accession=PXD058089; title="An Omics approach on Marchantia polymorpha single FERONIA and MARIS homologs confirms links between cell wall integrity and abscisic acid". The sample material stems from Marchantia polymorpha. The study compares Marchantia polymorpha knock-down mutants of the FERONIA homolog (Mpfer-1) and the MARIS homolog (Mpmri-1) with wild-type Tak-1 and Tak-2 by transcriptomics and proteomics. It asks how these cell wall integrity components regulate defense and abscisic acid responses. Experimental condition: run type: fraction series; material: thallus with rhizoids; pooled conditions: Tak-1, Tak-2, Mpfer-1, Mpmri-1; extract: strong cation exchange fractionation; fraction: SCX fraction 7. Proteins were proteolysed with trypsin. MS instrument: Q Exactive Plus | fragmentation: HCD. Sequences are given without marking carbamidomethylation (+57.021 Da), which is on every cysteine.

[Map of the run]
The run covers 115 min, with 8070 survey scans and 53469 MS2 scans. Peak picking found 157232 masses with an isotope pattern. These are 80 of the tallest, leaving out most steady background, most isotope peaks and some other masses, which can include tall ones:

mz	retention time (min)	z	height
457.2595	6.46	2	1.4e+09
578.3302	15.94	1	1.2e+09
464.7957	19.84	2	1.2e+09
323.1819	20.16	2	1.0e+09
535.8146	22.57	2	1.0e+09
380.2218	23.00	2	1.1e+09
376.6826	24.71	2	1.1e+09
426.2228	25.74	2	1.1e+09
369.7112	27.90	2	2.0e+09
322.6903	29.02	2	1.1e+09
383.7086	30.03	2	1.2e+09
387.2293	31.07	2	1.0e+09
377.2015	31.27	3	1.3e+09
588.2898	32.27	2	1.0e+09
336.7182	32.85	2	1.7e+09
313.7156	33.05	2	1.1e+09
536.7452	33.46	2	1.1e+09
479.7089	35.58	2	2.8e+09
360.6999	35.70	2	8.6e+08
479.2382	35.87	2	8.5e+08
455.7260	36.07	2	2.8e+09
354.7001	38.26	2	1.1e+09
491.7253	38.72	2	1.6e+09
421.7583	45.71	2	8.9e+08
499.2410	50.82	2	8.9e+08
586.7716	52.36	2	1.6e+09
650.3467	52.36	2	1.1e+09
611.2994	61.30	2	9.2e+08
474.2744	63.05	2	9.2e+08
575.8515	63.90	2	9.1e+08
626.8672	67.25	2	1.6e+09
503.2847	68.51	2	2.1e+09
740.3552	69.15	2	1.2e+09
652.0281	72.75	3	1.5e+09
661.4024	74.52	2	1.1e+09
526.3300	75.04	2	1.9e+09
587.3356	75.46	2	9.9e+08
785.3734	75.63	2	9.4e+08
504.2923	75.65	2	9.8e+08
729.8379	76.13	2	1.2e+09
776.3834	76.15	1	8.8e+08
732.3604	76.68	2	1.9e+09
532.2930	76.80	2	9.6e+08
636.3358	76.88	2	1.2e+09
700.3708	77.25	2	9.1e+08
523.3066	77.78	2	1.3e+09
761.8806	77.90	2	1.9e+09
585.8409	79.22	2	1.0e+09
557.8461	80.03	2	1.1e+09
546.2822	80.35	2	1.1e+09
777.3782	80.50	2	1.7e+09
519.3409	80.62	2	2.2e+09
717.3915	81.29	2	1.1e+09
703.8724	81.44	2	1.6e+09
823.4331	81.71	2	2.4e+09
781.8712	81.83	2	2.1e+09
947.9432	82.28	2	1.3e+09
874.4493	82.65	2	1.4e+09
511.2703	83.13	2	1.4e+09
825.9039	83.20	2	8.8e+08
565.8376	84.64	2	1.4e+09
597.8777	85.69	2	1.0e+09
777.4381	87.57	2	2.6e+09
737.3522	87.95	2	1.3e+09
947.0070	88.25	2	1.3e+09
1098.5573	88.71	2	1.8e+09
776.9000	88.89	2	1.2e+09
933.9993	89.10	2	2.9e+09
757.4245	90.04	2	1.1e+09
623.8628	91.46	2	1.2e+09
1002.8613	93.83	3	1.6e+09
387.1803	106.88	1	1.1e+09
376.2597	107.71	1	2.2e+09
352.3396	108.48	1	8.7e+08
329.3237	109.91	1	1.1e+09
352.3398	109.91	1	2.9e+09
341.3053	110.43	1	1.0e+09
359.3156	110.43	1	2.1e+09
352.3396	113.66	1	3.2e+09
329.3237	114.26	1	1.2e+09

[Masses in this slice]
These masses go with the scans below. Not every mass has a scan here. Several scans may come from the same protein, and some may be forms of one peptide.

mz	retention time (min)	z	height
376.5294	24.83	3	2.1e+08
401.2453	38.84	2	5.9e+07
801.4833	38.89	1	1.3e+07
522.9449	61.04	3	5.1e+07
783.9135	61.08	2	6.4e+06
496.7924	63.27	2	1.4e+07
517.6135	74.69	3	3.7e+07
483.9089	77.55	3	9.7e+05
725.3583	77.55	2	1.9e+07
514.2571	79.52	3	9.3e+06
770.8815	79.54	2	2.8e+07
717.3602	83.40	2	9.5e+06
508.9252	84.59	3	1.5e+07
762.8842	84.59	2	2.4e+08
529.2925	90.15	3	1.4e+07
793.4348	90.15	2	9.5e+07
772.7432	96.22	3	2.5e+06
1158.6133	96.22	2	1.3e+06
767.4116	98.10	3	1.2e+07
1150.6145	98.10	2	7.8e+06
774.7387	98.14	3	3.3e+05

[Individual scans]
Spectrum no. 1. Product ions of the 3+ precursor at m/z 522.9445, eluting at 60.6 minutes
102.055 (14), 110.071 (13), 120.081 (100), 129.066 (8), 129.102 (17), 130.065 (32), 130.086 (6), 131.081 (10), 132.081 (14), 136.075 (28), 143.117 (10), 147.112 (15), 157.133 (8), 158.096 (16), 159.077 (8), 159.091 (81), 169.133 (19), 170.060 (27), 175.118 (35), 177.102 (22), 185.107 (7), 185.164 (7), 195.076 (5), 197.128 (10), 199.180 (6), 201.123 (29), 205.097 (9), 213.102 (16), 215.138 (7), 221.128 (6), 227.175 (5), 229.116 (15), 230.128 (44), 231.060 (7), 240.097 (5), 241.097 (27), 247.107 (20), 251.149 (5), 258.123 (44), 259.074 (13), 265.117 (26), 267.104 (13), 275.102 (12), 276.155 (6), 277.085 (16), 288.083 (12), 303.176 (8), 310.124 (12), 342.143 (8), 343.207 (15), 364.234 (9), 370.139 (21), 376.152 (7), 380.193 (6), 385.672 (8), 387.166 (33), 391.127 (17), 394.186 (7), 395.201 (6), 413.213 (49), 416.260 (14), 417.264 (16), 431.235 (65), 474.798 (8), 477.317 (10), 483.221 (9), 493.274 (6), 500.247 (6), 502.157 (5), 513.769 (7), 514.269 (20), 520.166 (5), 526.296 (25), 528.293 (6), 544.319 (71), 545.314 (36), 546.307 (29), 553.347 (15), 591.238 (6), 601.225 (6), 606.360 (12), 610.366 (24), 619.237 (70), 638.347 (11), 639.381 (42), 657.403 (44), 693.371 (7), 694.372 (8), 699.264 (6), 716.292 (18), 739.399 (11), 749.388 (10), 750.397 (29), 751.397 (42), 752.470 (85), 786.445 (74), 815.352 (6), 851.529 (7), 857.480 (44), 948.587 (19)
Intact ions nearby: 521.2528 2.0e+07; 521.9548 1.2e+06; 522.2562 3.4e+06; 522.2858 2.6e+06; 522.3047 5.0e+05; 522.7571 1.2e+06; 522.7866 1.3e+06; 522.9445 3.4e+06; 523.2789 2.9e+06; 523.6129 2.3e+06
Suggested sequence: VEM[Oxidation]ENPVILIHEK
Probability: 99%
Fragment assignments: 752.470 [y6] | 619.237 [b5] | 413.213 [y3] | 639.381 [y5] | 201.123 [a2] | 526.296 [y4] | 948.587 [y8] | 716.292 [b6] | 391.127 [int. M[Oxidation]EN] | 129.102 [y1-H2O] | 417.264 [y7-H2O^2] | 147.112 [y1] | 229.116 [b2] | 102.055 [imm. E] | 110.071 [imm. H] | 477.317 [int. ILIH] | 364.234 [int. LIH] | 474.798 [y8^2] | 376.152 [b3] | 851.529 [y7] | 493.274 [int. LIHE] | 699.264 [b6-NH3] | 815.352 [b7] | 395.201 [y3-H2O] | 130.086 [y1-NH3] | 380.193 [int. IHE] | 276.155 [y2] | 591.238 [a5] | 601.225 [b5-H2O] | 520.166 [int. EM[Oxidation]EN]

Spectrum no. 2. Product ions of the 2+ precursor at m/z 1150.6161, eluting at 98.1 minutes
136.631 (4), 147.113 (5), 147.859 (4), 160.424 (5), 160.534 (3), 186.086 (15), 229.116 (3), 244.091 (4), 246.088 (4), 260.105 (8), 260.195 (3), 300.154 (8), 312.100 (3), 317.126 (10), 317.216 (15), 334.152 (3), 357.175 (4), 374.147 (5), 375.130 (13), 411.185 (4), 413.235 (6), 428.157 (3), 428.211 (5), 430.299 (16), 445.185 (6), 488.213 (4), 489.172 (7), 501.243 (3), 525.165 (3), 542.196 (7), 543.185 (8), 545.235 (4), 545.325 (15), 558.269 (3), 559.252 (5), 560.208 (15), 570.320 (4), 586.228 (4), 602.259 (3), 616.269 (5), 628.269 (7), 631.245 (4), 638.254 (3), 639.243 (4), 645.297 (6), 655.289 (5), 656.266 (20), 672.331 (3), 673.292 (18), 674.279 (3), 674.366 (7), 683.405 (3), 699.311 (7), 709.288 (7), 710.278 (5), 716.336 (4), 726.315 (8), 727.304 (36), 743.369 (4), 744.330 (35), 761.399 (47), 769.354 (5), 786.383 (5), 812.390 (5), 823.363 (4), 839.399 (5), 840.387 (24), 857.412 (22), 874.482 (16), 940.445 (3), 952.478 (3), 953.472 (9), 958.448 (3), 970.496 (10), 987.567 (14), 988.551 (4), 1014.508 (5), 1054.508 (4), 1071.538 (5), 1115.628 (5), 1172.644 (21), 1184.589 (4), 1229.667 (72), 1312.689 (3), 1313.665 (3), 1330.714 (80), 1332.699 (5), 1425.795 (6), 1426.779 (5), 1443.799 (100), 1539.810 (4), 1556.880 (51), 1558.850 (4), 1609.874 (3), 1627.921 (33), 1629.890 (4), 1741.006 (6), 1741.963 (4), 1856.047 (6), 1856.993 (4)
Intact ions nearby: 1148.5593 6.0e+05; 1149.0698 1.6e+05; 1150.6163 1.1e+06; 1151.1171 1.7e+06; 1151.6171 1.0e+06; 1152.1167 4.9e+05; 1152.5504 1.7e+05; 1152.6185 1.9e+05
Suggested sequence: ANMQDLAILTGGQLISEDLGLK
Probability: 99%
Fragment assignments: 1443.799 [y14] | 1330.714 [y13] | 1229.667 [y12] | 1556.880 [y15] | 761.399 [y7] | 727.304 [b7-NH3] | 744.330 [b7] | 1627.921 [y16] | 840.387 [b8-NH3] | 857.412 [b8] | 1172.644 [y11] | 656.266 [b6-NH3] | 673.292 [b6] | 874.482 [y8] | 430.299 [y4] | 317.216 [y3] | 545.325 [y5] | 560.208 [b5] | 186.086 [b2] | 987.567 [y9] | 375.130 [int. MQD] | 970.496 [b9] | 317.126 [b3] | 953.472 [b9-NH3] | 726.315 [b7-H2O] | 260.105 [int. MQ] | 543.185 [b5-NH3] | 300.154 [int. DLA] | 542.196 [b5-H2O] | 674.366 [y6] | 489.172 [int. NMQD] | 413.235 [int. DLAI] | 445.185 [b4] | 1741.006 [y17] | 1425.795 [y14-H2O] | 645.297 [a6] | 655.289 [b6-H2O] | 1071.538 [b10] | 1426.779 [y14-NH3] | 1115.628 [y10] | 147.113 [y1] | 428.211 [int. QDLA] | 374.147 [int. NMQ] | 839.399 [b8-H2O] | 246.088 [int. NM] | 488.213 [int. MQDL] | 357.175 [int. QDL] | 716.336 [a7] | 1539.810 [b15] | 244.091 [int. QD] | 1054.508 [b10-NH3] | 229.116 [int. DL] | 428.157 [b4-NH3] | 952.478 [b9-H2O] | 260.195 [y2]

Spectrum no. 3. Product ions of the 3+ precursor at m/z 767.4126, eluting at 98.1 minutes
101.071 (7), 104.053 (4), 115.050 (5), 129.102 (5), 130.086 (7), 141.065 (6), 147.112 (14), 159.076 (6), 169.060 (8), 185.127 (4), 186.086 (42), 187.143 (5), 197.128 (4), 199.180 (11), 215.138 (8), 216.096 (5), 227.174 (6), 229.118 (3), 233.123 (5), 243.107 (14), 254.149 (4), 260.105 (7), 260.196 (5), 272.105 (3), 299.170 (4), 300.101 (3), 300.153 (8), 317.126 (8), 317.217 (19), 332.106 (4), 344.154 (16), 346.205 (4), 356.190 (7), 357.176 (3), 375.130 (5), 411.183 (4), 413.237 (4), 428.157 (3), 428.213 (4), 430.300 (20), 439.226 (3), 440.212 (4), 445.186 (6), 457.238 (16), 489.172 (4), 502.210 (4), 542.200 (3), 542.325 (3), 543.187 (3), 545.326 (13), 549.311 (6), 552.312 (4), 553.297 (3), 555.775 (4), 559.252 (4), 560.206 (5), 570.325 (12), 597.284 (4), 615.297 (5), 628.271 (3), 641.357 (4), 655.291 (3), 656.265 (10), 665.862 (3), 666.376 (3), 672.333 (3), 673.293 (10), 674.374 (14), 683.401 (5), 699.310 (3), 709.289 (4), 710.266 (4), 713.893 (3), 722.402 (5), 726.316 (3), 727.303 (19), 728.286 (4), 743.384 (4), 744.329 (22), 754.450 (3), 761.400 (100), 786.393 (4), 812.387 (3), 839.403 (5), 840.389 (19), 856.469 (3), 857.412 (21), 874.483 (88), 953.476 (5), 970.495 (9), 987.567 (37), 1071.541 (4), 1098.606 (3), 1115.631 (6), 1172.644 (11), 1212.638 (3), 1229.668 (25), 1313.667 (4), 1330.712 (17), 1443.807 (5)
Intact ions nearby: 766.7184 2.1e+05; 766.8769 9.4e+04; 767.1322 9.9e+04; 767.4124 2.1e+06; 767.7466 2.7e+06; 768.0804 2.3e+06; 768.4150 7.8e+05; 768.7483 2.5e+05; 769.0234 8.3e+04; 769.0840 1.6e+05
Same neutral mass as scan 2, in a different charge state and at about the same time. Recurring here: that scan's y7, y8, y9, y10, y11, y12, y13 and y14.
Suggested sequence: ANMQDLAILTGGQLISEDLGLK
Probability: 99%
Fragment assignments: 761.400 [y7] | 874.483 [y8] | 186.086 [b2] | 987.567 [y9] | 1229.668 [y12] | 744.329 [b7] | 857.412 [b8] | 430.300 [y4] | 840.389 [b8-NH3] | 727.303 [b7-NH3] | 317.217 [y3] | 1330.712 [y13] | 344.154 [int. TGGQ] | 243.107 [int. GGQ] | 147.112 [y1] | 674.374 [y6] | 545.326 [y5] | 1172.644 [y11] | 199.180 [int. IL-CO] | 673.293 [b6] | 656.265 [b6-NH3] | 970.495 [b9] | 300.153 [int. DLA] | 169.060 [b2-NH3] | 317.126 [b3] | 215.138 [int. LT] | 101.071 [imm. Q] | 356.190 [int. GGQL] | 260.105 [int. MQ] | 130.086 [y1-NH3] | 227.174 [int. IL] | 141.065 [int. TG-H2O] | 159.076 [int. TG] | 445.186 [b4] | 1115.631 [y10] | 549.311 [y10-H2O^2] | 839.403 [b8-H2O] | 953.476 [b9-NH3] | 129.102 [y1-H2O] | 375.130 [int. MQD] | 187.143 [int. LT-CO] | 260.196 [y2] | 1443.807 [y14] | 722.402 [y14^2] | 560.206 [b5] | 115.050 [int. GG] | 216.096 [int. TGG] | 413.237 [int. DLAI] | 185.127 [int. LA] | 299.170 [int. GQL] | 428.213 [int. QDLA] | 1071.541 [b10] | 197.128 [int. LT-H2O] | 332.106 [int. SED] | 104.053 [imm. M] | 489.172 [int. NMQD] | 743.384 [y7-H2O] | 1098.606 [y10-NH3] | 543.187 [b5-NH3] | 726.316 [b7-H2O] | 229.118 [int. DL] | 665.862 [y13^2] | 357.176 [int. QDL] | 428.157 [b4-NH3] | 856.469 [y8-H2O] | 300.101 [b3-NH3] | 542.200 [b5-H2O] | 713.893 [y14-NH3^2] | 1212.638 [y12-NH3]

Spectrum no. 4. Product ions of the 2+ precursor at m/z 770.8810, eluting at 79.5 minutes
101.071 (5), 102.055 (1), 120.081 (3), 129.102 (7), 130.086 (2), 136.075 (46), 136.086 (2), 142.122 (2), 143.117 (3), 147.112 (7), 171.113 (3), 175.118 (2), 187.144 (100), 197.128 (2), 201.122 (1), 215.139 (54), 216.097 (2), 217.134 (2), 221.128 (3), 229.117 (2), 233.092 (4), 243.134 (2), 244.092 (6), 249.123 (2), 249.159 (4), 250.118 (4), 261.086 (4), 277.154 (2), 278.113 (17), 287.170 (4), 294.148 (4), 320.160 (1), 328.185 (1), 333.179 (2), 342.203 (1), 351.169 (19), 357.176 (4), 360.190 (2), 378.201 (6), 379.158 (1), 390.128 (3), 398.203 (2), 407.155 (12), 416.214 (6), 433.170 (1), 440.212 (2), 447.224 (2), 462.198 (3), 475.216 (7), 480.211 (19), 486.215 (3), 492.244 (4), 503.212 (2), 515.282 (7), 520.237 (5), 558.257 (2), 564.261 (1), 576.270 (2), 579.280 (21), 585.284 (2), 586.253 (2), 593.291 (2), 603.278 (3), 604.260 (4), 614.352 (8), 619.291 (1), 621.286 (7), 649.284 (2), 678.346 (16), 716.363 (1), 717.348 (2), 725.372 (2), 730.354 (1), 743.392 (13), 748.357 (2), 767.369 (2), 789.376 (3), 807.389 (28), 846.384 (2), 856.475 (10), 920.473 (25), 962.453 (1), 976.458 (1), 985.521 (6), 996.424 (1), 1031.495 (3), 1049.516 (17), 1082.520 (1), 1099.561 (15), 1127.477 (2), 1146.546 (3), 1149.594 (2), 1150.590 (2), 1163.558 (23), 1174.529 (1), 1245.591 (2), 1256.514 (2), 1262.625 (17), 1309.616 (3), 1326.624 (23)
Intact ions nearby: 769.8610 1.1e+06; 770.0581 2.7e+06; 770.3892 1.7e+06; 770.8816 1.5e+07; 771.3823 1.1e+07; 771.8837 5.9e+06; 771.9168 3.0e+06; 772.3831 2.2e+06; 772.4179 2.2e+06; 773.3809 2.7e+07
Suggested sequence: TLYNELEVVEGM[Oxidation]K
Probability: 99%
Fragment assignments: 187.144 [a2] | 215.139 [b2] | 136.075 [imm. Y] | 807.389 [y7] | 920.473 [y8] | 1326.624 [y11] | 1163.558 [y10] | 579.280 [y5] | 351.169 [y3] | 480.211 [y4] | 278.113 [int. YN] | 1049.516 [y9] | 1262.625 [y11-CH4SO] | 678.346 [y6] | 1099.561 [y10-CH4SO] | 743.392 [y7-CH4SO] | 407.155 [int. YNE] | 856.475 [y8-CH4SO] | 614.352 [y6-CH4SO] | 129.102 [y1-H2O] | 475.216 [b4-NH3] | 621.286 [b5] | 515.282 [y5-CH4SO] | 147.112 [y1] | 378.201 [b3] | 416.214 [y4-CH4SO] | 985.521 [y9-CH4SO] | 244.092 [int. NE] | 520.237 [int. LYNE] | 287.170 [y3-CH4SO] | 604.260 [b5-NH3] | 357.176 [int. NEL] | 492.244 [b4] | 294.148 [y2] | 249.159 [int. LY-CO] | 250.118 [int. YN-CO] | 462.198 [y4-H2O] | 486.215 [int. NELE] | 789.376 [y7-H2O] | 603.278 [b5-H2O] | 1031.495 [y9-H2O] | 846.384 [b7-NH3] | 717.348 [b6-NH3] | 243.134 [int. EL] | 130.086 [y1-NH3] | 229.117 [int. EV] | 360.190 [b3-H2O] | 277.154 [int. LY] | 216.097 [int. NE-CO] | 197.128 [b2-H2O] | 593.291 [a5] | 102.055 [imm. E] | 716.363 [b6-H2O] | 328.185 [int. EVV] | 342.203 [int. LEV] | 201.122 [int. EV-CO]

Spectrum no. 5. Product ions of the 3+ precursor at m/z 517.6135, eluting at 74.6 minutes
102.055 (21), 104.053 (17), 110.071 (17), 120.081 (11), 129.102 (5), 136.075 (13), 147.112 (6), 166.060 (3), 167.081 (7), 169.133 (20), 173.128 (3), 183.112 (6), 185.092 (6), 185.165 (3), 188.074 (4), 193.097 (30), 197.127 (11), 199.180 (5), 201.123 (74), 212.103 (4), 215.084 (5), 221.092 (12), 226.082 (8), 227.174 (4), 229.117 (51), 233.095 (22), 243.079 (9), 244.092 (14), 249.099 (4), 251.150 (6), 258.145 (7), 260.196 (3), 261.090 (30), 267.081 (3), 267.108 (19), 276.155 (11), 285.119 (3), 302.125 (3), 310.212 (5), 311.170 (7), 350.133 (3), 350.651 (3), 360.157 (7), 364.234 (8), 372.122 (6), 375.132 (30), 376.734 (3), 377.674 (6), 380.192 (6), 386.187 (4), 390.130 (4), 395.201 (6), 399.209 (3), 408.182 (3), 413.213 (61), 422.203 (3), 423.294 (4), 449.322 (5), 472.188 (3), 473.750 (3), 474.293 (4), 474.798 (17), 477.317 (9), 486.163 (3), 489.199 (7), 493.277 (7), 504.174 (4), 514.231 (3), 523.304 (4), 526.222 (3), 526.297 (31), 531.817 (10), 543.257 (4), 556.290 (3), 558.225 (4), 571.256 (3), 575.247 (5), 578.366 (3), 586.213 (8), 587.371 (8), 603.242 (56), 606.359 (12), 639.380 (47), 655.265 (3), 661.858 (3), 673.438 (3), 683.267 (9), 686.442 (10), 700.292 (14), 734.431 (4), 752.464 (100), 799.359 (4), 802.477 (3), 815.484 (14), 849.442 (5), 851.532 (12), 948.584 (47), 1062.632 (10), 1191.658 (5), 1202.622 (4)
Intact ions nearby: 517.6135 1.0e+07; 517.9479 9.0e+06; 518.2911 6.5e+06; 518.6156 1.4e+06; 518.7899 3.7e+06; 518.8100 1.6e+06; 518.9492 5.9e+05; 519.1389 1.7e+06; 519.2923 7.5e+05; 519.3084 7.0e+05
Compared with scan 1, the neutral mass is about 15.99 Da lighter. The peaks in common include scan 1's y2, y3, y4, y5, y6, y7, y8 and y8^2. Moved by the same mass: that scan's b3 to 360.157, b5 to 603.242, b6 to 700.292, b7 to 799.359.
Suggested sequence: VEMENPVILIHEK
Probability: 99%
Fragment assignments: 752.464 [y6] | 201.123 [a2] | 413.213 [y3] | 603.242 [b5] | 229.117 [b2] | 639.380 [y5] | 948.584 [y8] | 526.297 [y4] | 261.090 [int. EM] | 375.132 [int. MEN] | 233.095 [int. EM-CO] | 102.055 [imm. E] | 169.133 [int. PV-CO] | 267.108 [int. HE] | 474.798 [y8^2] | 104.053 [imm. M] | 110.071 [imm. H] | 700.292 [b6] | 244.092 [int. EN] | 851.532 [y7] | 197.127 [int. PV] | 276.155 [y2] | 1062.632 [y9] | 531.817 [y9^2] | 477.317 [int. ILIH] | 683.267 [b6-NH3] | 243.079 [int. EM-H2O] | 586.213 [b5-NH3] | 226.082 [int. EN-H2O] | 364.234 [int. LIH] | 360.157 [b3] | 493.277 [int. LIHE] | 258.145 [y2-H2O] | 311.170 [int. NPV] | 489.199 [b4] | 395.201 [y3-H2O] | 380.192 [int. IHE] | 372.122 [int. EME-H2O] | 251.150 [int. IH] | 147.112 [y1] | 310.212 [int. PVI] | 199.180 [int. IL-CO] | 1191.658 [y10] | 129.102 [y1-H2O] | 575.247 [a5] | 423.294 [int. PVIL] | 390.130 [int. EME] | 523.304 [y9-NH3^2] | 212.103 [int. NP] | 227.174 [int. IL] | 504.174 [int. EMEN] | 799.359 [b7] | 249.099 [int. HE-H2O] | 376.734 [y6^2] | 673.438 [int. PVILIH] | 661.858 [y11^2]

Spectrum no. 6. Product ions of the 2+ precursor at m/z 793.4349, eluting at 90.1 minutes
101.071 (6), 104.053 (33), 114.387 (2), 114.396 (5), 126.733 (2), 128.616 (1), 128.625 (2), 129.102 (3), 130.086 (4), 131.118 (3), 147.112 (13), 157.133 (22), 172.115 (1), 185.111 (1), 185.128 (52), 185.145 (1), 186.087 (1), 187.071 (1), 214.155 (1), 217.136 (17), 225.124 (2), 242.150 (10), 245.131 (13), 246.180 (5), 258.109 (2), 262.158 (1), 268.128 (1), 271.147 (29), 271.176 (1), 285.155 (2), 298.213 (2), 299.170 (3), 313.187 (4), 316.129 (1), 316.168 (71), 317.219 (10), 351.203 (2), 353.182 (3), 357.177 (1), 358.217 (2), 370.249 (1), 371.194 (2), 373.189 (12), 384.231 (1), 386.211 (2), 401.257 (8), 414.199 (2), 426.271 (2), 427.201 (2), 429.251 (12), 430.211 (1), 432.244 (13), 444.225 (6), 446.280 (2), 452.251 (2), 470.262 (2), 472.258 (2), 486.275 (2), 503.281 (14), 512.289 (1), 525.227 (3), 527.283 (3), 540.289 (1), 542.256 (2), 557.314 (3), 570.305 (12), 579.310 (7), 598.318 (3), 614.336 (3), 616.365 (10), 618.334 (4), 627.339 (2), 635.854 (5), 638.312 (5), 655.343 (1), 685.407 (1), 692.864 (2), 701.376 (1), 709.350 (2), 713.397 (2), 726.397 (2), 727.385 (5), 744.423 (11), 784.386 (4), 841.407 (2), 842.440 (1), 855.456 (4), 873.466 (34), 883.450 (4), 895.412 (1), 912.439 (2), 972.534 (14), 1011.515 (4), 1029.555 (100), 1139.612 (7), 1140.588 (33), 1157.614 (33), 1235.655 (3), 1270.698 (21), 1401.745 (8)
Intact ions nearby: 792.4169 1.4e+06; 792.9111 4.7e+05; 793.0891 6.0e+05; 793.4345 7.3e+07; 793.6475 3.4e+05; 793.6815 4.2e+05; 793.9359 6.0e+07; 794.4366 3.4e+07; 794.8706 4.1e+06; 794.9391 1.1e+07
Suggested sequence: ALMLQGVEQLADAVK
Probability: 99%
Fragment assignments: 1029.555 [y10] | 316.168 [b3] | 185.128 [b2] | 873.466 [y8] | 104.053 [imm. M] | 1157.614 [y11] | 1140.588 [y11-NH3] | 157.133 [a2] | 1270.698 [y12] | 217.136 [int. LM-CO] | 503.281 [y5] | 972.534 [y9] | 432.244 [y4] | 245.131 [int. LM] | 147.112 [y1] | 429.251 [b4] | 373.189 [int. MLQ] | 570.305 [y11-H2O^2] | 744.423 [y7] | 616.365 [y6] | 242.150 [int. LQ] | 317.219 [y3] | 1401.745 [y13] | 401.257 [a4] | 579.310 [y11^2] | 1139.612 [y11-H2O] | 101.071 [imm. Q] | 635.854 [y12^2] | 246.180 [y2] | 855.456 [y8-H2O] | 130.086 [y1-NH3] | 313.187 [int. QLA] | 299.170 [int. LQG] | 557.314 [b5] | 353.182 [int. EQL-H2O] | 129.102 [y1-H2O] | 614.336 [b6] | 258.109 [int. EQ] | 713.397 [b7] | 692.864 [y13-NH3^2] | 470.262 [int. VEQL] | 358.217 [int. LML] | 285.155 [int. QGV] | 414.199 [int. QGVE] | 371.194 [int. EQL] | 486.275 [int. LMLQ] | 627.339 [y12-NH3^2] | 357.177 [int. VEQ] | 842.440 [b8] | 186.087 [int. QG] | 430.211 [int. MLQG] | 214.155 [int. LQ-CO] | 540.289 [b5-NH3] | 701.376 [y13^2] | 685.407 [a7] | 187.071 [int. AD]

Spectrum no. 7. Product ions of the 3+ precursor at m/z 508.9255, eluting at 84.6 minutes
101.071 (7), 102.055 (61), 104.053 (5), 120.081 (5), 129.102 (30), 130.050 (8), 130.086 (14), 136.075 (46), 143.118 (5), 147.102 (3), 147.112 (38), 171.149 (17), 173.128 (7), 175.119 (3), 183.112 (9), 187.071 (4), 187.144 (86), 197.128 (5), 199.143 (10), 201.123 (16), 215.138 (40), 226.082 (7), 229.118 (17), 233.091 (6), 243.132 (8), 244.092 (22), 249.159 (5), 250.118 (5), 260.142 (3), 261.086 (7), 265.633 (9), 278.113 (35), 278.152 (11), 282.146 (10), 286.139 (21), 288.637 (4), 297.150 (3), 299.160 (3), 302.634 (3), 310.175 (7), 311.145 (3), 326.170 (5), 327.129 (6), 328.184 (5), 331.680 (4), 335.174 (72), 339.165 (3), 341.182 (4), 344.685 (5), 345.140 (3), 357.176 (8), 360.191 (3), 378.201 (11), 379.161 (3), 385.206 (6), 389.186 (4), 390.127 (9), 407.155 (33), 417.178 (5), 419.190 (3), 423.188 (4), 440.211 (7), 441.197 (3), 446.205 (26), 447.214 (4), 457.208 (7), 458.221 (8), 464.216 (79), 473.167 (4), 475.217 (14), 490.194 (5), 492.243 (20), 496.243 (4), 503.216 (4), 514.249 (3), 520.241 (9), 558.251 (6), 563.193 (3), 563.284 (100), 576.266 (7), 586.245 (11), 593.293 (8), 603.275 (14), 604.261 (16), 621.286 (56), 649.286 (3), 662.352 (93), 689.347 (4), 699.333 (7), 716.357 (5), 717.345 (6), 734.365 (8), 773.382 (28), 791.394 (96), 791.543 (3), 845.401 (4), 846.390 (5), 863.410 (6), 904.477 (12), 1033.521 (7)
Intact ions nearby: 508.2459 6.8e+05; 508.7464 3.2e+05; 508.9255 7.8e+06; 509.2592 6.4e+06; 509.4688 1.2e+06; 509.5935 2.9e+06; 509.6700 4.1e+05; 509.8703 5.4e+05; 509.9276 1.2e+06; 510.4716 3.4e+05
Relative to scan 4, the neutral mass is about 15.99 Da lighter. The peaks in common include that scan's b2, b3, b4, b5 and y1. Moved by the same mass: that scan's y2 to 278.152, y3 to 335.174, y4 to 464.216, y5 to 563.284, y6 to 662.352.
Suggested sequence: TLYNELEVVEGMK
Probability: 99%
Fragment assignments: 563.284 [y5] | 791.394 [y7] | 662.352 [y6] | 187.144 [a2] | 464.216 [y4] | 335.174 [y3] | 102.055 [imm. E] | 621.286 [b5] | 136.075 [imm. Y] | 215.138 [b2] | 147.112 [y1] | 278.113 [int. YN] | 407.155 [int. YNE] | 129.102 [y1-H2O] | 773.382 [y7-H2O] | 446.205 [y4-H2O] | 244.092 [int. NE] | 286.139 [int. VEG] | 492.243 [b4] | 229.118 [int. EV] | 171.149 [int. VV-CO] | 201.123 [int. EV-CO] | 604.261 [b5-NH3] | 603.275 [b5-H2O] | 130.086 [y1-NH3] | 475.217 [b4-NH3] | 904.477 [y8] | 378.201 [b3] | 278.152 [y2] | 199.143 [int. VV] | 282.146 [y5^2] | 520.241 [int. LYNE] | 243.132 [int. EL] | 357.176 [int. NEL] | 593.293 [a5] | 734.365 [b6] | 226.082 [int. NE-H2O] | 1033.521 [y9] | 310.175 [int. EVV-H2O] | 385.206 [int. VVEG] | 863.410 [b7] | 717.345 [b6-NH3] | 197.128 [b2-H2O] | 716.357 [b6-H2O] | 846.390 [b7-NH3] | 104.053 [imm. M] | 417.178 [int. VEGM] | 250.118 [int. YN-CO] | 328.184 [int. EVV] | 845.401 [b7-H2O] | 331.680 [y6^2] | 187.071 [int. EG] | 260.142 [y2-H2O] | 339.165 [int. NEL-H2O] | 360.191 [b3-H2O]

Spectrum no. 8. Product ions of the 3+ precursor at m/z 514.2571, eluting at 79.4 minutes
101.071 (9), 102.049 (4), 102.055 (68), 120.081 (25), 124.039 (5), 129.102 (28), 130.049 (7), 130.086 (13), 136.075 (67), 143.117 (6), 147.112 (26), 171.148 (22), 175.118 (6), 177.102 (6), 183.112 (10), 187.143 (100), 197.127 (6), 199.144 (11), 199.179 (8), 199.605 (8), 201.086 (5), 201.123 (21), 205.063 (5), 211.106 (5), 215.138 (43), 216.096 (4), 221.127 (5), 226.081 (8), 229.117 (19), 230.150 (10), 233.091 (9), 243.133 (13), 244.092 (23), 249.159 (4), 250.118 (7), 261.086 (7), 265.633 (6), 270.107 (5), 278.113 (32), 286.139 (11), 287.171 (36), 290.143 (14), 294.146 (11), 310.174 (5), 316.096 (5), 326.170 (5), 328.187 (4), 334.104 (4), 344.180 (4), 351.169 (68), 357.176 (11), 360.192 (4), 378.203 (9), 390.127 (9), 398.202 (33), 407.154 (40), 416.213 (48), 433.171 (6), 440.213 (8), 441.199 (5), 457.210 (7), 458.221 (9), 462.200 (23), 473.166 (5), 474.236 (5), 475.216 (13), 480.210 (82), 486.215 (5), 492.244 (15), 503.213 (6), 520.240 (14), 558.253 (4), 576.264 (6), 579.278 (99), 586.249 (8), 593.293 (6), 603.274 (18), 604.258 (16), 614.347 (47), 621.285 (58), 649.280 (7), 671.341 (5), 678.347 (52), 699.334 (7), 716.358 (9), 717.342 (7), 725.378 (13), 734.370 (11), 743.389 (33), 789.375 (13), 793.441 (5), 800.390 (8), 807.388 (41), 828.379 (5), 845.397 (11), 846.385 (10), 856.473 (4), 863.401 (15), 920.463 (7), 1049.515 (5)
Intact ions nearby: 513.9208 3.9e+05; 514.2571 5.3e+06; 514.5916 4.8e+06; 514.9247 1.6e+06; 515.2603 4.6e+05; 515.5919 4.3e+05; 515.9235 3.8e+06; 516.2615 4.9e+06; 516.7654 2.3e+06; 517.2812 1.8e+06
Same neutral mass as scan 4, at another charge and at about the same time. Shared peaks include that scan's y1, y2, y3, y4, y5, y6, y7 and y9.
Suggested sequence: TLYNELEVVEGM[Oxidation]K
Probability: 99%
Fragment assignments: 187.143 [a2] | 579.278 [y5] | 480.210 [y4] | 102.055 [imm. E] | 351.169 [y3] | 136.075 [imm. Y] | 621.285 [b5] | 678.347 [y6] | 416.213 [y4-CH4SO] | 614.347 [y6-CH4SO] | 215.138 [b2] | 807.388 [y7] | 407.154 [int. YNE] | 287.171 [y3-CH4SO] | 743.389 [y7-CH4SO] | 278.113 [int. YN] | 129.102 [y1-H2O] | 147.112 [y1] | 244.092 [int. NE] | 462.200 [y4-H2O] | 171.148 [int. VV-CO] | 201.123 [int. EV-CO] | 229.117 [int. EV] | 603.274 [b5-H2O] | 604.258 [b5-NH3] | 492.244 [b4] | 520.240 [int. LYNE] | 290.143 [y5^2] | 475.216 [b4-NH3] | 789.375 [y7-H2O] | 130.086 [y1-NH3] | 243.133 [int. EL] | 286.139 [int. VEG] | 734.370 [b6] | 357.176 [int. NEL] | 845.397 [b7-H2O] | 294.146 [y2] | 199.144 [int. VV] | 846.385 [b7-NH3] | 230.150 [y2-CH4SO] | 378.203 [b3] | 716.358 [b6-H2O] | 226.081 [int. NE-H2O] | 717.342 [b6-NH3] | 250.118 [int. YN-CO] | 433.171 [int. VEGM[Oxidation]] | 593.293 [a5] | 197.127 [b2-H2O] | 310.174 [int. EVV-H2O] | 316.096 [int. EGM[Oxidation]-H2O] | 211.106 [int. EV-H2O] | 205.063 [int. GM[Oxidation]] | 486.215 [int. NELE] | 474.236 [b4-H2O] | 1049.515 [y9] | 856.473 [y8-CH4SO] | 216.096 [int. NE-CO] | 334.104 [int. EGM[Oxidation]] | 328.187 [int. EVV] | 360.192 [b3-H2O]

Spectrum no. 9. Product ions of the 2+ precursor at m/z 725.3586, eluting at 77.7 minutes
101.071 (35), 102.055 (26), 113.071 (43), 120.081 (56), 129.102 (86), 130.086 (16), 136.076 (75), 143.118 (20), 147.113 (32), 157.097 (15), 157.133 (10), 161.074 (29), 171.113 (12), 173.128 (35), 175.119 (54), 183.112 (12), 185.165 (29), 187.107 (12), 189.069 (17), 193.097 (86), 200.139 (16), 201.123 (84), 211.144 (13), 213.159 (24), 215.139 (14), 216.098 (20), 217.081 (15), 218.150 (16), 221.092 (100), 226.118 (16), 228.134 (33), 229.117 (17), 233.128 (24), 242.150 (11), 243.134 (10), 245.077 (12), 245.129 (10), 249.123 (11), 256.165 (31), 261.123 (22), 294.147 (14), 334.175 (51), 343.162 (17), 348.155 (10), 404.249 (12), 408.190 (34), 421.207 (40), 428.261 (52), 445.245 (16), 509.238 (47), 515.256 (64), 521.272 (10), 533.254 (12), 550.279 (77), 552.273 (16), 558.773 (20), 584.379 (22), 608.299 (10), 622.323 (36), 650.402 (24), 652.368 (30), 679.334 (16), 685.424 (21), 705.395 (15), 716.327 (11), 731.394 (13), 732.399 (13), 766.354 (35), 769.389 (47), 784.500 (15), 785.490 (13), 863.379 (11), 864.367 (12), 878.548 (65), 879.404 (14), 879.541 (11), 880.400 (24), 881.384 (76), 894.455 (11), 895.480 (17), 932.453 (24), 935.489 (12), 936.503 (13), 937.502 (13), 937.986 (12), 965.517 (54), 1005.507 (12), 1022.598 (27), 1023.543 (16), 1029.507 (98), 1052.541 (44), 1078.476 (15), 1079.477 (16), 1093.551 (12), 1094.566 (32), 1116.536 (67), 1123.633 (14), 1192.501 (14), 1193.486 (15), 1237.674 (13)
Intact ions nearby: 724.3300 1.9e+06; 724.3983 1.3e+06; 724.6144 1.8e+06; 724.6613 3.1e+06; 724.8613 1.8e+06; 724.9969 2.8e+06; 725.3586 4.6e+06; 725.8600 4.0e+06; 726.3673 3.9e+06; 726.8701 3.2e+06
Suggested sequence: GYISPYFITNM[Oxidation]K
Probability: 99%
Fragment assignments: 221.092 [b2] | 1029.507 [y8] | 129.102 [y1-H2O] | 193.097 [a2] | 136.076 [imm. Y] | 1116.536 [y9] | 515.256 [y8^2] | 120.081 [imm. F] | 334.175 [b3] | 769.389 [y6] | 509.238 [y4] | 1052.541 [y9-CH4SO] | 421.207 [b4] | 622.323 [y5] | 408.190 [y3] | 147.113 [y1] | 932.453 [y7] | 558.773 [y9^2] | 130.086 [y1-NH3] | 705.395 [y6-CH4SO] | 294.147 [y2] | 348.155 [int. SPY] | 521.272 [int. PYFI]

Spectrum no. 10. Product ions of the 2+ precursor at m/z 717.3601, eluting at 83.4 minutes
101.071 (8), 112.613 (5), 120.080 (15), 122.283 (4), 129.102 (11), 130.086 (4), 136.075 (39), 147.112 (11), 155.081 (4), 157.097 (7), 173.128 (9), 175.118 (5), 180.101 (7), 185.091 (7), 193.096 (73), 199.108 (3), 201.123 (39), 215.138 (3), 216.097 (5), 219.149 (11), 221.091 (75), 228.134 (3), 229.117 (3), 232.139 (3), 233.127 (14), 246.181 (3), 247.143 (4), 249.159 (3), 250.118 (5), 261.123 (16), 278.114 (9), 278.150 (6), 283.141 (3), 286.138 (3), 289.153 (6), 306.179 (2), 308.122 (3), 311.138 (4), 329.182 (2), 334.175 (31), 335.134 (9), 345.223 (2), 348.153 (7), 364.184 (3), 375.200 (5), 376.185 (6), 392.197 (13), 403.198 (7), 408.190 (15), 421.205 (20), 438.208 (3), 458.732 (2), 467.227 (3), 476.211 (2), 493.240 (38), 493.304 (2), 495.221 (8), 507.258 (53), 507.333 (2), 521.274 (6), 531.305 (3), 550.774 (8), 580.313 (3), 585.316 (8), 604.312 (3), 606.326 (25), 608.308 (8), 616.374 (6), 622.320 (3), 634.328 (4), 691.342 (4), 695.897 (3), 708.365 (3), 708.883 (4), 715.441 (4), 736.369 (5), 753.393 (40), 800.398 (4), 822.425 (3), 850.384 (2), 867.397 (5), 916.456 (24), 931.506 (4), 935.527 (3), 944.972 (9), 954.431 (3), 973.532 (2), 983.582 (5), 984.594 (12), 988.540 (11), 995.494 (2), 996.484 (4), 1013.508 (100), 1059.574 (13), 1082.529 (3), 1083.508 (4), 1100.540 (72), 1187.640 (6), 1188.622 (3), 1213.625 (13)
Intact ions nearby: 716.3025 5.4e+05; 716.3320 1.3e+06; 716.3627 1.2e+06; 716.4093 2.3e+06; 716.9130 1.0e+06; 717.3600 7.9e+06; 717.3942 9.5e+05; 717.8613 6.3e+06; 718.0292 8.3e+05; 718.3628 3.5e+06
Relative to scan 9, this peptide measures about 16.00 Da lighter. Shared peaks include that scan's b2, b3, b4 and y1. Moved by the same mass: that scan's y2 to 278.150, y3 to 392.197, y4 to 493.240, y5 to 606.326, y6 to 753.393.
Suggested sequence: GYISPYFITNMK
Probability: 99%
Fragment assignments: 1013.508 [y8] | 221.091 [b2] | 193.096 [a2] | 1100.540 [y9] | 507.258 [y8^2] | 753.393 [y6] | 136.075 [imm. Y] | 201.123 [int. IS] | 493.240 [y4] | 334.175 [b3] | 606.326 [y5] | 916.456 [y7] | 421.205 [b4] | 261.123 [y2-NH3] | 120.080 [imm. F] | 408.190 [int. PYF] | 1213.625 [y10] | 392.197 [y3] | 147.112 [y1] | 129.102 [y1-H2O] | 173.128 [int. IS-CO] | 550.774 [y9^2] | 495.221 [int. SPYF] | 157.097 [int. SP-CO] | 185.091 [int. SP] | 348.153 [int. SPY] | 403.198 [b4-H2O] | 278.150 [y2] | 521.274 [int. PYFI] | 736.369 [y6-NH3] | 216.097 [int. TN] | 1083.508 [y9-NH3] | 996.484 [y8-NH3] | 311.138 [int. YF] | 130.086 [y1-NH3] | 283.141 [int. YF-CO] | 622.320 [int. PYFIT] | 1082.529 [y9-H2O] | 364.184 [int. YIS] | 215.138 [int. IT] | 995.494 [y8-H2O] | 476.211 [y4-NH3] | 458.732 [y7^2] | 306.179 [a3] | 329.182 [int. ITN]

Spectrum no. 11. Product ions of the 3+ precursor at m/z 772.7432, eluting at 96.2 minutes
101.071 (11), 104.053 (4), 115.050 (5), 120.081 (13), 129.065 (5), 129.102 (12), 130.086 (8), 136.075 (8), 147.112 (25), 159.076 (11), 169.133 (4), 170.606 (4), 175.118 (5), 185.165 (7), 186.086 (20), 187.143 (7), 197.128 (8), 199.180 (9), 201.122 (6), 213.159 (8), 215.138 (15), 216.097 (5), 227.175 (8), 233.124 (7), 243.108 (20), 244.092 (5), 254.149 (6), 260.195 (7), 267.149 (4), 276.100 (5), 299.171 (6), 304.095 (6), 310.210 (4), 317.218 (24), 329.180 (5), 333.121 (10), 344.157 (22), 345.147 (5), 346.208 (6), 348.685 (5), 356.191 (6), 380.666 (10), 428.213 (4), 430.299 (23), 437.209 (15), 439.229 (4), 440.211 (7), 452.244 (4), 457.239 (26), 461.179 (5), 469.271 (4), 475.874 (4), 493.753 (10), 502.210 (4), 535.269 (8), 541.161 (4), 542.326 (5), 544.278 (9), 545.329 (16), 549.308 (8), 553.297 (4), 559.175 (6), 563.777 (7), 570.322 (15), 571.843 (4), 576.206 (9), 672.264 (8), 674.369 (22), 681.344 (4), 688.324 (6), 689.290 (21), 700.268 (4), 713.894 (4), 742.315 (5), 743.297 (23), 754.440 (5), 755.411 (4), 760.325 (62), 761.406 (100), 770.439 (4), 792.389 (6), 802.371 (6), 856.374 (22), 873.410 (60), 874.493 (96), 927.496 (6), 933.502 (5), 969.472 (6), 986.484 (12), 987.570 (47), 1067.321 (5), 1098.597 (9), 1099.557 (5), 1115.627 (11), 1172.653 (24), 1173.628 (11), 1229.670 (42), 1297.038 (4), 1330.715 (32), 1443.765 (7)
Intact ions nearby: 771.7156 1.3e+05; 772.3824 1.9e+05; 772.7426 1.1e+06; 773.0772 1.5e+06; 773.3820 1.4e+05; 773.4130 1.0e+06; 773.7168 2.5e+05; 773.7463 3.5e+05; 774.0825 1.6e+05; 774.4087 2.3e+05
Relative to scan 2, this peptide measures about 15.99 Da heavier. Shared peaks include that scan's y6, y7, y8, y9, y10, y11, y12 and y13. Moved by the same mass: scan 2's b3 to 333.121, b4 to 461.179, b5 to 576.206, b6 to 689.290, b7 to 760.325.
Suggested sequence: ANM[Oxidation]QDLAILTGGQLISEDLGLK
Probability: 99%
Fragment assignments: 761.406 [y7] | 874.493 [y8] | 760.325 [b7] | 873.410 [b8] | 987.570 [y9] | 1229.670 [y12] | 1330.715 [y13] | 147.112 [y1] | 1172.653 [y11] | 317.218 [y3] | 743.297 [b7-NH3] | 430.299 [y4] | 674.369 [y6] | 344.157 [int. TGGQ] | 856.374 [b8-NH3] | 689.290 [b6] | 243.108 [int. GGQ] | 186.086 [b2] | 545.329 [y5] | 215.138 [int. LT] | 129.102 [y1-H2O] | 986.484 [b9] | 159.076 [int. TG] | 1115.627 [y10] | 101.071 [imm. Q] | 333.121 [b3] | 199.180 [int. IL-CO] | 576.206 [b5] | 1098.597 [y10-NH3] | 130.086 [y1-NH3] | 197.128 [int. LT-H2O] | 549.308 [y10-H2O^2] | 227.175 [int. IL] | 672.264 [b6-NH3] | 187.143 [int. LT-CO] | 260.195 [y2] | 969.472 [b9-NH3] | 299.171 [int. GQL] | 201.122 [int. IS] | 559.175 [b5-NH3] | 356.191 [int. GGQL] | 276.100 [int. M[Oxidation]Q] | 115.050 [int. GG] | 742.315 [b7-H2O] | 244.092 [int. QD] | 461.179 [b4] | 216.097 [int. TGG] | 329.180 [y6-NH3^2] | 104.053 [imm. M] | 713.894 [y14-NH3^2] | 770.439 [y15-NH3^2] | 428.213 [int. QDLA]

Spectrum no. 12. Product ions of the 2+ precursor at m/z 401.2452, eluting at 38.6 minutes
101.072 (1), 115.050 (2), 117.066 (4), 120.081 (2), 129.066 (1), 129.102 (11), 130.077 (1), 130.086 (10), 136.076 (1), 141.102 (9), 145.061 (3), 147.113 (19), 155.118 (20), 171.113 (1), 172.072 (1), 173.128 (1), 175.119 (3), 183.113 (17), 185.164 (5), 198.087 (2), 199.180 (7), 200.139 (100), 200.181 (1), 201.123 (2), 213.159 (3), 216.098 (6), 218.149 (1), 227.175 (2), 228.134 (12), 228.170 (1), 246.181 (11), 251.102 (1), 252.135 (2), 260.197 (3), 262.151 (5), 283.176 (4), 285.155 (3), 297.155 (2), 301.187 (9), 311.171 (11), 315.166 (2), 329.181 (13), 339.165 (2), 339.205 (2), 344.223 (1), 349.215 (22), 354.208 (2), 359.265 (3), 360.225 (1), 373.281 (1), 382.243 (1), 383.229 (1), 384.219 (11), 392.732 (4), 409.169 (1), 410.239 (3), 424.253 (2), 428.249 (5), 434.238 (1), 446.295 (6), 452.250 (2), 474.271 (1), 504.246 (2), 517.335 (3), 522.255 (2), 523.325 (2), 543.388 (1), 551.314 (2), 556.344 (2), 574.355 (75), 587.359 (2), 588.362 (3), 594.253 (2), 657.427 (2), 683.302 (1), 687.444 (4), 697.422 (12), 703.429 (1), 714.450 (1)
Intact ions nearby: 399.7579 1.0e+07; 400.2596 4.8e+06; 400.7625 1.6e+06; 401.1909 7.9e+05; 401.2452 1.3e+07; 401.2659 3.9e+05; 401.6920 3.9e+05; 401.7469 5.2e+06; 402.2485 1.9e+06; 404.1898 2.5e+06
Suggested sequence: NIGASLVK
Probability: 99%
Fragment assignments: 200.139 [a2] | 574.355 [y6] | 147.113 [y1] | 183.113 [int. SL-H2O] | 329.181 [int. IGAS] | 228.134 [b2] | 246.181 [y2] | 129.102 [y1-H2O] | 130.086 [y1-NH3] | 216.098 [int. GAS] | 446.295 [y4] | 185.164 [int. LV-CO] | 392.732 [prec-NH3^2] | 687.444 [y7] | 359.265 [y3] | 517.335 [y5] | 213.159 [int. LV] | 285.155 [b3] | 556.344 [y6-H2O] | 198.087 [int. GAS-H2O] | 339.165 [b4-NH3] | 201.123 [int. SL] | 173.128 [int. SL-CO] | 129.066 [int. GA] | 101.072 [int. GA-CO] | 228.170 [y2-H2O] | 344.223 [y7^2] | 171.113 [int. IG]

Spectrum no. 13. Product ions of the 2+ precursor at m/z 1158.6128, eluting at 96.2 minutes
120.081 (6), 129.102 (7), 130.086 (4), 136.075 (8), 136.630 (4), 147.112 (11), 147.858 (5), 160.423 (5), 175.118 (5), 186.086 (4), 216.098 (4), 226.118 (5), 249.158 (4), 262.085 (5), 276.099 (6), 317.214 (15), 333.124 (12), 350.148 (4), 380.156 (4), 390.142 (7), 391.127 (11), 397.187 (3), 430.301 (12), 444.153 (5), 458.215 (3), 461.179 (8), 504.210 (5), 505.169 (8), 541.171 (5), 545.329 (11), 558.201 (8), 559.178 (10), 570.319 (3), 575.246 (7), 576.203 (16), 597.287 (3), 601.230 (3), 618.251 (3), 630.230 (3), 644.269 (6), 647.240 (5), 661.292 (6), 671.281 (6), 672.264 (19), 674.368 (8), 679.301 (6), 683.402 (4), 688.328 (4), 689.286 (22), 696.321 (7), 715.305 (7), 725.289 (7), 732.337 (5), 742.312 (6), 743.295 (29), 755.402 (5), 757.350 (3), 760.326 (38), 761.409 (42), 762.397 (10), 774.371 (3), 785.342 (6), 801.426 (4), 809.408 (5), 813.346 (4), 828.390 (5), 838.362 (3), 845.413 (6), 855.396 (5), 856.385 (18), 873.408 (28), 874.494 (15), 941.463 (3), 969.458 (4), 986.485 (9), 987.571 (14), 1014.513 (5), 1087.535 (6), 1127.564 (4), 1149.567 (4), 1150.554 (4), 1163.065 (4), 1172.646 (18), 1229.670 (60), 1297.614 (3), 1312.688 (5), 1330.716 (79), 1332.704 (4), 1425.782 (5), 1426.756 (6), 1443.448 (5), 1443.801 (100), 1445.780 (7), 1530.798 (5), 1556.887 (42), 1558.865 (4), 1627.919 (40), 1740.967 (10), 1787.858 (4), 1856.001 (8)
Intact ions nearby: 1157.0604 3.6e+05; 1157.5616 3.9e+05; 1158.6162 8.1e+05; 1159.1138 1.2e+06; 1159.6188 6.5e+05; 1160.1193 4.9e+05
The same neutral mass as scan 11, at another charge and at about the same time. Shared peaks include scan 11's y5, y6, y7, y8, y9, y11, y12 and y13.
Suggested sequence: ANM[Oxidation]QDLAILTGGQLISEDLGLK
Probability: 99%
Fragment assignments: 1443.801 [y14] | 1330.716 [y13] | 1229.670 [y12] | 1556.887 [y15] | 761.409 [y7] | 1627.919 [y16] | 760.326 [b7] | 743.295 [b7-NH3] | 873.408 [b8] | 689.286 [b6] | 672.264 [b6-NH3] | 1172.646 [y11] | 856.385 [b8-NH3] | 576.203 [b5] | 317.214 [y3] | 874.494 [y8] | 987.571 [y9] | 333.124 [b3] | 430.301 [y4] | 391.127 [int. M[Oxidation]QD] | 147.112 [y1] | 545.329 [y5] | 559.178 [b5-NH3] | 986.485 [b9] | 558.201 [b5-H2O] | 674.368 [y6] | 505.169 [int. NM[Oxidation]QD] | 461.179 [b4] | 1856.001 [y18] | 129.102 [y1-H2O] | 390.142 [int. NM[Oxidation]Q] | 661.292 [a6] | 276.099 [int. M[Oxidation]Q] | 845.413 [a8] | 1087.535 [b10] | 671.281 [b6-H2O] | 742.312 [b7-H2O] | 1426.756 [y14-NH3] | 444.153 [b4-NH3] | 855.396 [b8-H2O] | 1312.688 [y13-H2O] | 1425.782 [y14-H2O] | 504.210 [int. M[Oxidation]QDL] | 809.408 [b8-CH4SO] | 262.085 [int. NM[Oxidation]] | 216.098 [int. TGG] | 969.458 [b9-NH3] | 130.086 [y1-NH3] | 186.086 [b2]

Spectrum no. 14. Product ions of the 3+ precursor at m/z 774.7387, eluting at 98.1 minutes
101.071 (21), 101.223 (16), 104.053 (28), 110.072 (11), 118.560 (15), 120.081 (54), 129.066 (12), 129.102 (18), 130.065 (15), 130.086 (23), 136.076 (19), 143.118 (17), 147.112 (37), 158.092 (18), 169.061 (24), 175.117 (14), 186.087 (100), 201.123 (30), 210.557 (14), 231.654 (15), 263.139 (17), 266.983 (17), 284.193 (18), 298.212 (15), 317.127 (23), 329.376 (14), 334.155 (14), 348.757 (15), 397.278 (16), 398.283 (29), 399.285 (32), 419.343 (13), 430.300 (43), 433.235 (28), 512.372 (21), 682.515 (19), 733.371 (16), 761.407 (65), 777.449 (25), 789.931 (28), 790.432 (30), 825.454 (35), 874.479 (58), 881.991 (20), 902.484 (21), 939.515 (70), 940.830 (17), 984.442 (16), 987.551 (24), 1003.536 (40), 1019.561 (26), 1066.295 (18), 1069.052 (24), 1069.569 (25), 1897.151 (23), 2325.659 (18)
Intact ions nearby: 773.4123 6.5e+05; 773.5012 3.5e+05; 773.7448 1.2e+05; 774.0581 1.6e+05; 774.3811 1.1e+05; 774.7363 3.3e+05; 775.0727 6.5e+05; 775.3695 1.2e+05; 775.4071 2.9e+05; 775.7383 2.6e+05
Suggested sequence: no reliable match

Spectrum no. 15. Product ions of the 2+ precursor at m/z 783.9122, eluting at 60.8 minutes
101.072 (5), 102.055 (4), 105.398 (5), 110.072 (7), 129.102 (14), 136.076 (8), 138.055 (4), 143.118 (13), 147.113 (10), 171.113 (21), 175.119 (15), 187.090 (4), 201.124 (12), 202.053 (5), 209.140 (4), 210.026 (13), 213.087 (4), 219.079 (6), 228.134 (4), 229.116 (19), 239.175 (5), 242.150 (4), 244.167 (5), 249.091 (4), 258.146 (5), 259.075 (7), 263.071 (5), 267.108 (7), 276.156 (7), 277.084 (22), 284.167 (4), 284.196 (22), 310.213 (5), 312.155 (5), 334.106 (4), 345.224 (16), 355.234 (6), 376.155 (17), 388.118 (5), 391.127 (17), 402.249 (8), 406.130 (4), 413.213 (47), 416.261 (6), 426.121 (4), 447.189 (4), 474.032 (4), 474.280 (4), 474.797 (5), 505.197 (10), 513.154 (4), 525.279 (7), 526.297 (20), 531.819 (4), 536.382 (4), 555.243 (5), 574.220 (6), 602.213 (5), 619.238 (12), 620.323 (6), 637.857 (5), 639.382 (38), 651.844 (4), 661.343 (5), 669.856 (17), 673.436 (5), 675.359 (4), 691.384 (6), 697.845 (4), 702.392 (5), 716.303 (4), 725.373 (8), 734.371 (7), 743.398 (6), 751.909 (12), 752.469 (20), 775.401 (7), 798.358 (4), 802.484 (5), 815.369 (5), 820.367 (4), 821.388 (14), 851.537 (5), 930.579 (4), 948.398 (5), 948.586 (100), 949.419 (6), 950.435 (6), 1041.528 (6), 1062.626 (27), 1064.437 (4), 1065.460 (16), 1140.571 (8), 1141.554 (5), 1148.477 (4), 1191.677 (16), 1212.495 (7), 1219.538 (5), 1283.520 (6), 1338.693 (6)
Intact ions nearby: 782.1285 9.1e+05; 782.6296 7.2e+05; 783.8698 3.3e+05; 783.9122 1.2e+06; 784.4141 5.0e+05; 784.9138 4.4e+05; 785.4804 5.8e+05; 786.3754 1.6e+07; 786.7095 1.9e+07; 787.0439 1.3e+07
The same neutral mass as scan 1, in a different charge state and at about the same time. The peaks in common include that scan's y2, y3, y4, y5, y6, y7, y8 and y8^2.
Suggested sequence: VEM[Oxidation]ENPVILIHEK
Probability: 99%
Fragment assignments: 948.586 [y8] | 413.213 [y3] | 639.382 [y5] | 1062.626 [y9] | 277.084 [int. EM[Oxidation]] | 752.469 [y6] | 526.297 [y4] | 229.116 [b2] | 669.856 [y11^2] | 376.155 [b3] | 391.127 [int. M[Oxidation]EN] | 1191.677 [y10] | 129.102 [y1-H2O] | 751.909 [prec-CH4SO^2] | 619.238 [b5] | 201.124 [a2] | 147.113 [y1] | 505.197 [b4] | 725.373 [y12-H2O^2] | 734.371 [y12^2] | 276.156 [y2] | 775.401 [prec-NH3^2] | 259.075 [int. EM[Oxidation]-H2O] | 267.108 [int. HE] | 110.072 [imm. H] | 1338.693 [y11] | 1041.528 [b9] | 312.155 [b3-CH4SO] | 388.118 [int. EM[Oxidation]E-H2O] | 555.243 [b5-CH4SO] | 474.797 [y8^2] | 851.537 [y7] | 673.436 [int. PVILIH] | 602.213 [b5-NH3] | 815.369 [b7] | 258.146 [y2-H2O] | 637.857 [y11-CH4SO^2] | 661.343 [y11-NH3^2] | 310.213 [int. PVI] | 531.819 [y9^2] | 930.579 [y8-H2O] | 249.091 [int. EM[Oxidation]-CO] | 716.303 [b6] | 406.130 [int. EM[Oxidation]E] | 102.055 [imm. E] | 536.382 [int. PVILI]

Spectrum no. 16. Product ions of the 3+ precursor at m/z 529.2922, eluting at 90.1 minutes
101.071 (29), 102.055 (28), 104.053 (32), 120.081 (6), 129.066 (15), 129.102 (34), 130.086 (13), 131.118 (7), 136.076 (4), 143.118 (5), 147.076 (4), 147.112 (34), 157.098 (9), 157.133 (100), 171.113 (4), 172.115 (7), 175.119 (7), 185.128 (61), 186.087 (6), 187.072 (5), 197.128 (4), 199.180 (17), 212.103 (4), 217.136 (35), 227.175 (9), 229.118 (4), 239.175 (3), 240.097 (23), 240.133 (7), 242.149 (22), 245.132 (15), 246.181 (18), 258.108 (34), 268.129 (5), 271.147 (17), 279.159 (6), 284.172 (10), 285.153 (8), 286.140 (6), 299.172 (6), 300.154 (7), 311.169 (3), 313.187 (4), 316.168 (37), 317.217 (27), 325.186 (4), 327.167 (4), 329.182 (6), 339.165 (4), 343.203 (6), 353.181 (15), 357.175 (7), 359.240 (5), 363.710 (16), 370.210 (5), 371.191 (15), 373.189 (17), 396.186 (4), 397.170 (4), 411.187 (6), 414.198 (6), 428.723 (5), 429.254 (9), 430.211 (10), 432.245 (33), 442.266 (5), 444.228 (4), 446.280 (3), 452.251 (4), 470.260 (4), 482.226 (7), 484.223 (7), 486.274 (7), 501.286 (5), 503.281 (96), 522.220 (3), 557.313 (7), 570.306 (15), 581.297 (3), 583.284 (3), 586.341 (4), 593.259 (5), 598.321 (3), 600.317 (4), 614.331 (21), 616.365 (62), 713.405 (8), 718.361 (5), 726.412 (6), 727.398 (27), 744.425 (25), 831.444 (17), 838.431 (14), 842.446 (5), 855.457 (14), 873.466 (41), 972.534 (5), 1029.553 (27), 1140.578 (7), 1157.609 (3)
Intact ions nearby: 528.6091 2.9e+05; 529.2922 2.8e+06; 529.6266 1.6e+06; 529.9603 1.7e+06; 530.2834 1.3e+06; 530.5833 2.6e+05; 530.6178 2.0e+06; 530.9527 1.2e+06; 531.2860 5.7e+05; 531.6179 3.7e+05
Same neutral mass as scan 6, at another charge and at about the same time. Shared peaks include that scan's y4, y5, y6, y7, y8, y9, y10 and y11.
Suggested sequence: ALMLQGVEQLADAVK
Probability: 99%
Fragment assignments: 157.133 [a2] | 503.281 [y5] | 616.365 [y6] | 185.128 [b2] | 873.466 [y8] | 316.168 [b3] | 217.136 [int. LM-CO] | 258.108 [int. EQ] | 147.112 [y1] | 129.102 [y1-H2O] | 432.245 [y4] | 104.053 [imm. M] | 101.071 [imm. Q] | 102.055 [imm. E] | 317.217 [y3] | 727.398 [y7-NH3] | 1029.553 [y10] | 744.425 [y7] | 240.097 [int. EQ-H2O] | 242.149 [int. LQ] | 614.331 [b6] | 246.181 [y2] | 373.189 [int. MLQ] | 363.710 [y7-H2O^2] | 570.306 [y11-H2O^2] | 353.181 [int. EQL-H2O] | 371.191 [int. EQL] | 245.132 [int. LM] | 855.457 [y8-H2O] | 130.086 [y1-NH3] | 430.211 [int. MLQG] | 429.254 [b4] | 157.098 [int. GV] | 713.405 [b7] | 285.153 [int. QGV] | 357.175 [int. VEQ] | 486.274 [int. LMLQ] | 300.154 [int. LAD] | 557.313 [b5] | 1140.578 [y11-NH3] | 286.140 [int. GVE] | 414.198 [int. QGVE] | 726.412 [y7-H2O] | 186.087 [int. QG] | 299.172 [int. LQG] | 143.118 [int. AV-CO] | 972.534 [y9] | 842.446 [b8] | 187.072 [int. AD] | 268.129 [int. GVE-H2O] | 428.723 [y8-NH3^2] | 339.165 [int. VEQ-H2O] | 229.118 [int. VE] | 470.260 [int. VEQL] | 586.341 [a6] | 313.187 [int. QLA] | 171.113 [int. AV] | 1157.609 [y11]

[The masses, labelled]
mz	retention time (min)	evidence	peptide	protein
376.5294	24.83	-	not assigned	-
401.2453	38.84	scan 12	NIGASLVK	Uncharacterized protein (A0A176VMT4)
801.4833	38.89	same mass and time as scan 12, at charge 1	NIGASLVK	Uncharacterized protein (A0A176VMT4)
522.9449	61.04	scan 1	VEM[Oxidation]ENPVILIHEK	Uncharacterized protein (A0A176VMT4)
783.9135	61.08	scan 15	VEM[Oxidation]ENPVILIHEK	Uncharacterized protein (A0A176VMT4)
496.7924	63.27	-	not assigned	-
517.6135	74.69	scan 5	VEMENPVILIHEK	Uncharacterized protein (A0A176VMT4)
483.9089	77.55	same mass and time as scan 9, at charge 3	GYISPYFITNM[Oxidation]K	Uncharacterized protein (A0A176VMT4)
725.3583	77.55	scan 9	GYISPYFITNM[Oxidation]K	Uncharacterized protein (A0A176VMT4)
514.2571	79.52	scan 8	TLYNELEVVEGM[Oxidation]K	Uncharacterized protein (A0A176VMT4)
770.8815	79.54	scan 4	TLYNELEVVEGM[Oxidation]K	Uncharacterized protein (A0A176VMT4)
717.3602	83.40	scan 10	GYISPYFITNMK	Uncharacterized protein (A0A176VMT4)
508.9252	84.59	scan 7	TLYNELEVVEGMK	Uncharacterized protein (A0A176VMT4)
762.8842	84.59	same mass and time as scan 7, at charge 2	TLYNELEVVEGMK	Uncharacterized protein (A0A176VMT4)
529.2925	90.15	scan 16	ALMLQGVEQLADAVK	Uncharacterized protein (A0A176VMT4)
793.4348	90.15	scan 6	ALMLQGVEQLADAVK	Uncharacterized protein (A0A176VMT4)
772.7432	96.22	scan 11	ANM[Oxidation]QDLAILTGGQLISEDLGLK	Uncharacterized protein (A0A176VMT4)
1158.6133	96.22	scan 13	ANM[Oxidation]QDLAILTGGQLISEDLGLK	Uncharacterized protein (A0A176VMT4)
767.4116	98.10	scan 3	ANMQDLAILTGGQLISEDLGLK	Uncharacterized protein (A0A176VMT4)
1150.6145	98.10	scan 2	ANMQDLAILTGGQLISEDLGLK	Uncharacterized protein (A0A176VMT4)
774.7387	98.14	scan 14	not assigned	-

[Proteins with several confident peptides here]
- Scans 1, 2, 3, 4, 5, 6, 7, 8, 9, 10, 11, 12, 13, 15 and 16: 6 peptides of Uncharacterized protein (AXG93_2619s1100, A0A176VMT4). These scans cover residues 47-61, 101-108, 215-227, 231-242, 246-258 and 320-341 of its 600 residues.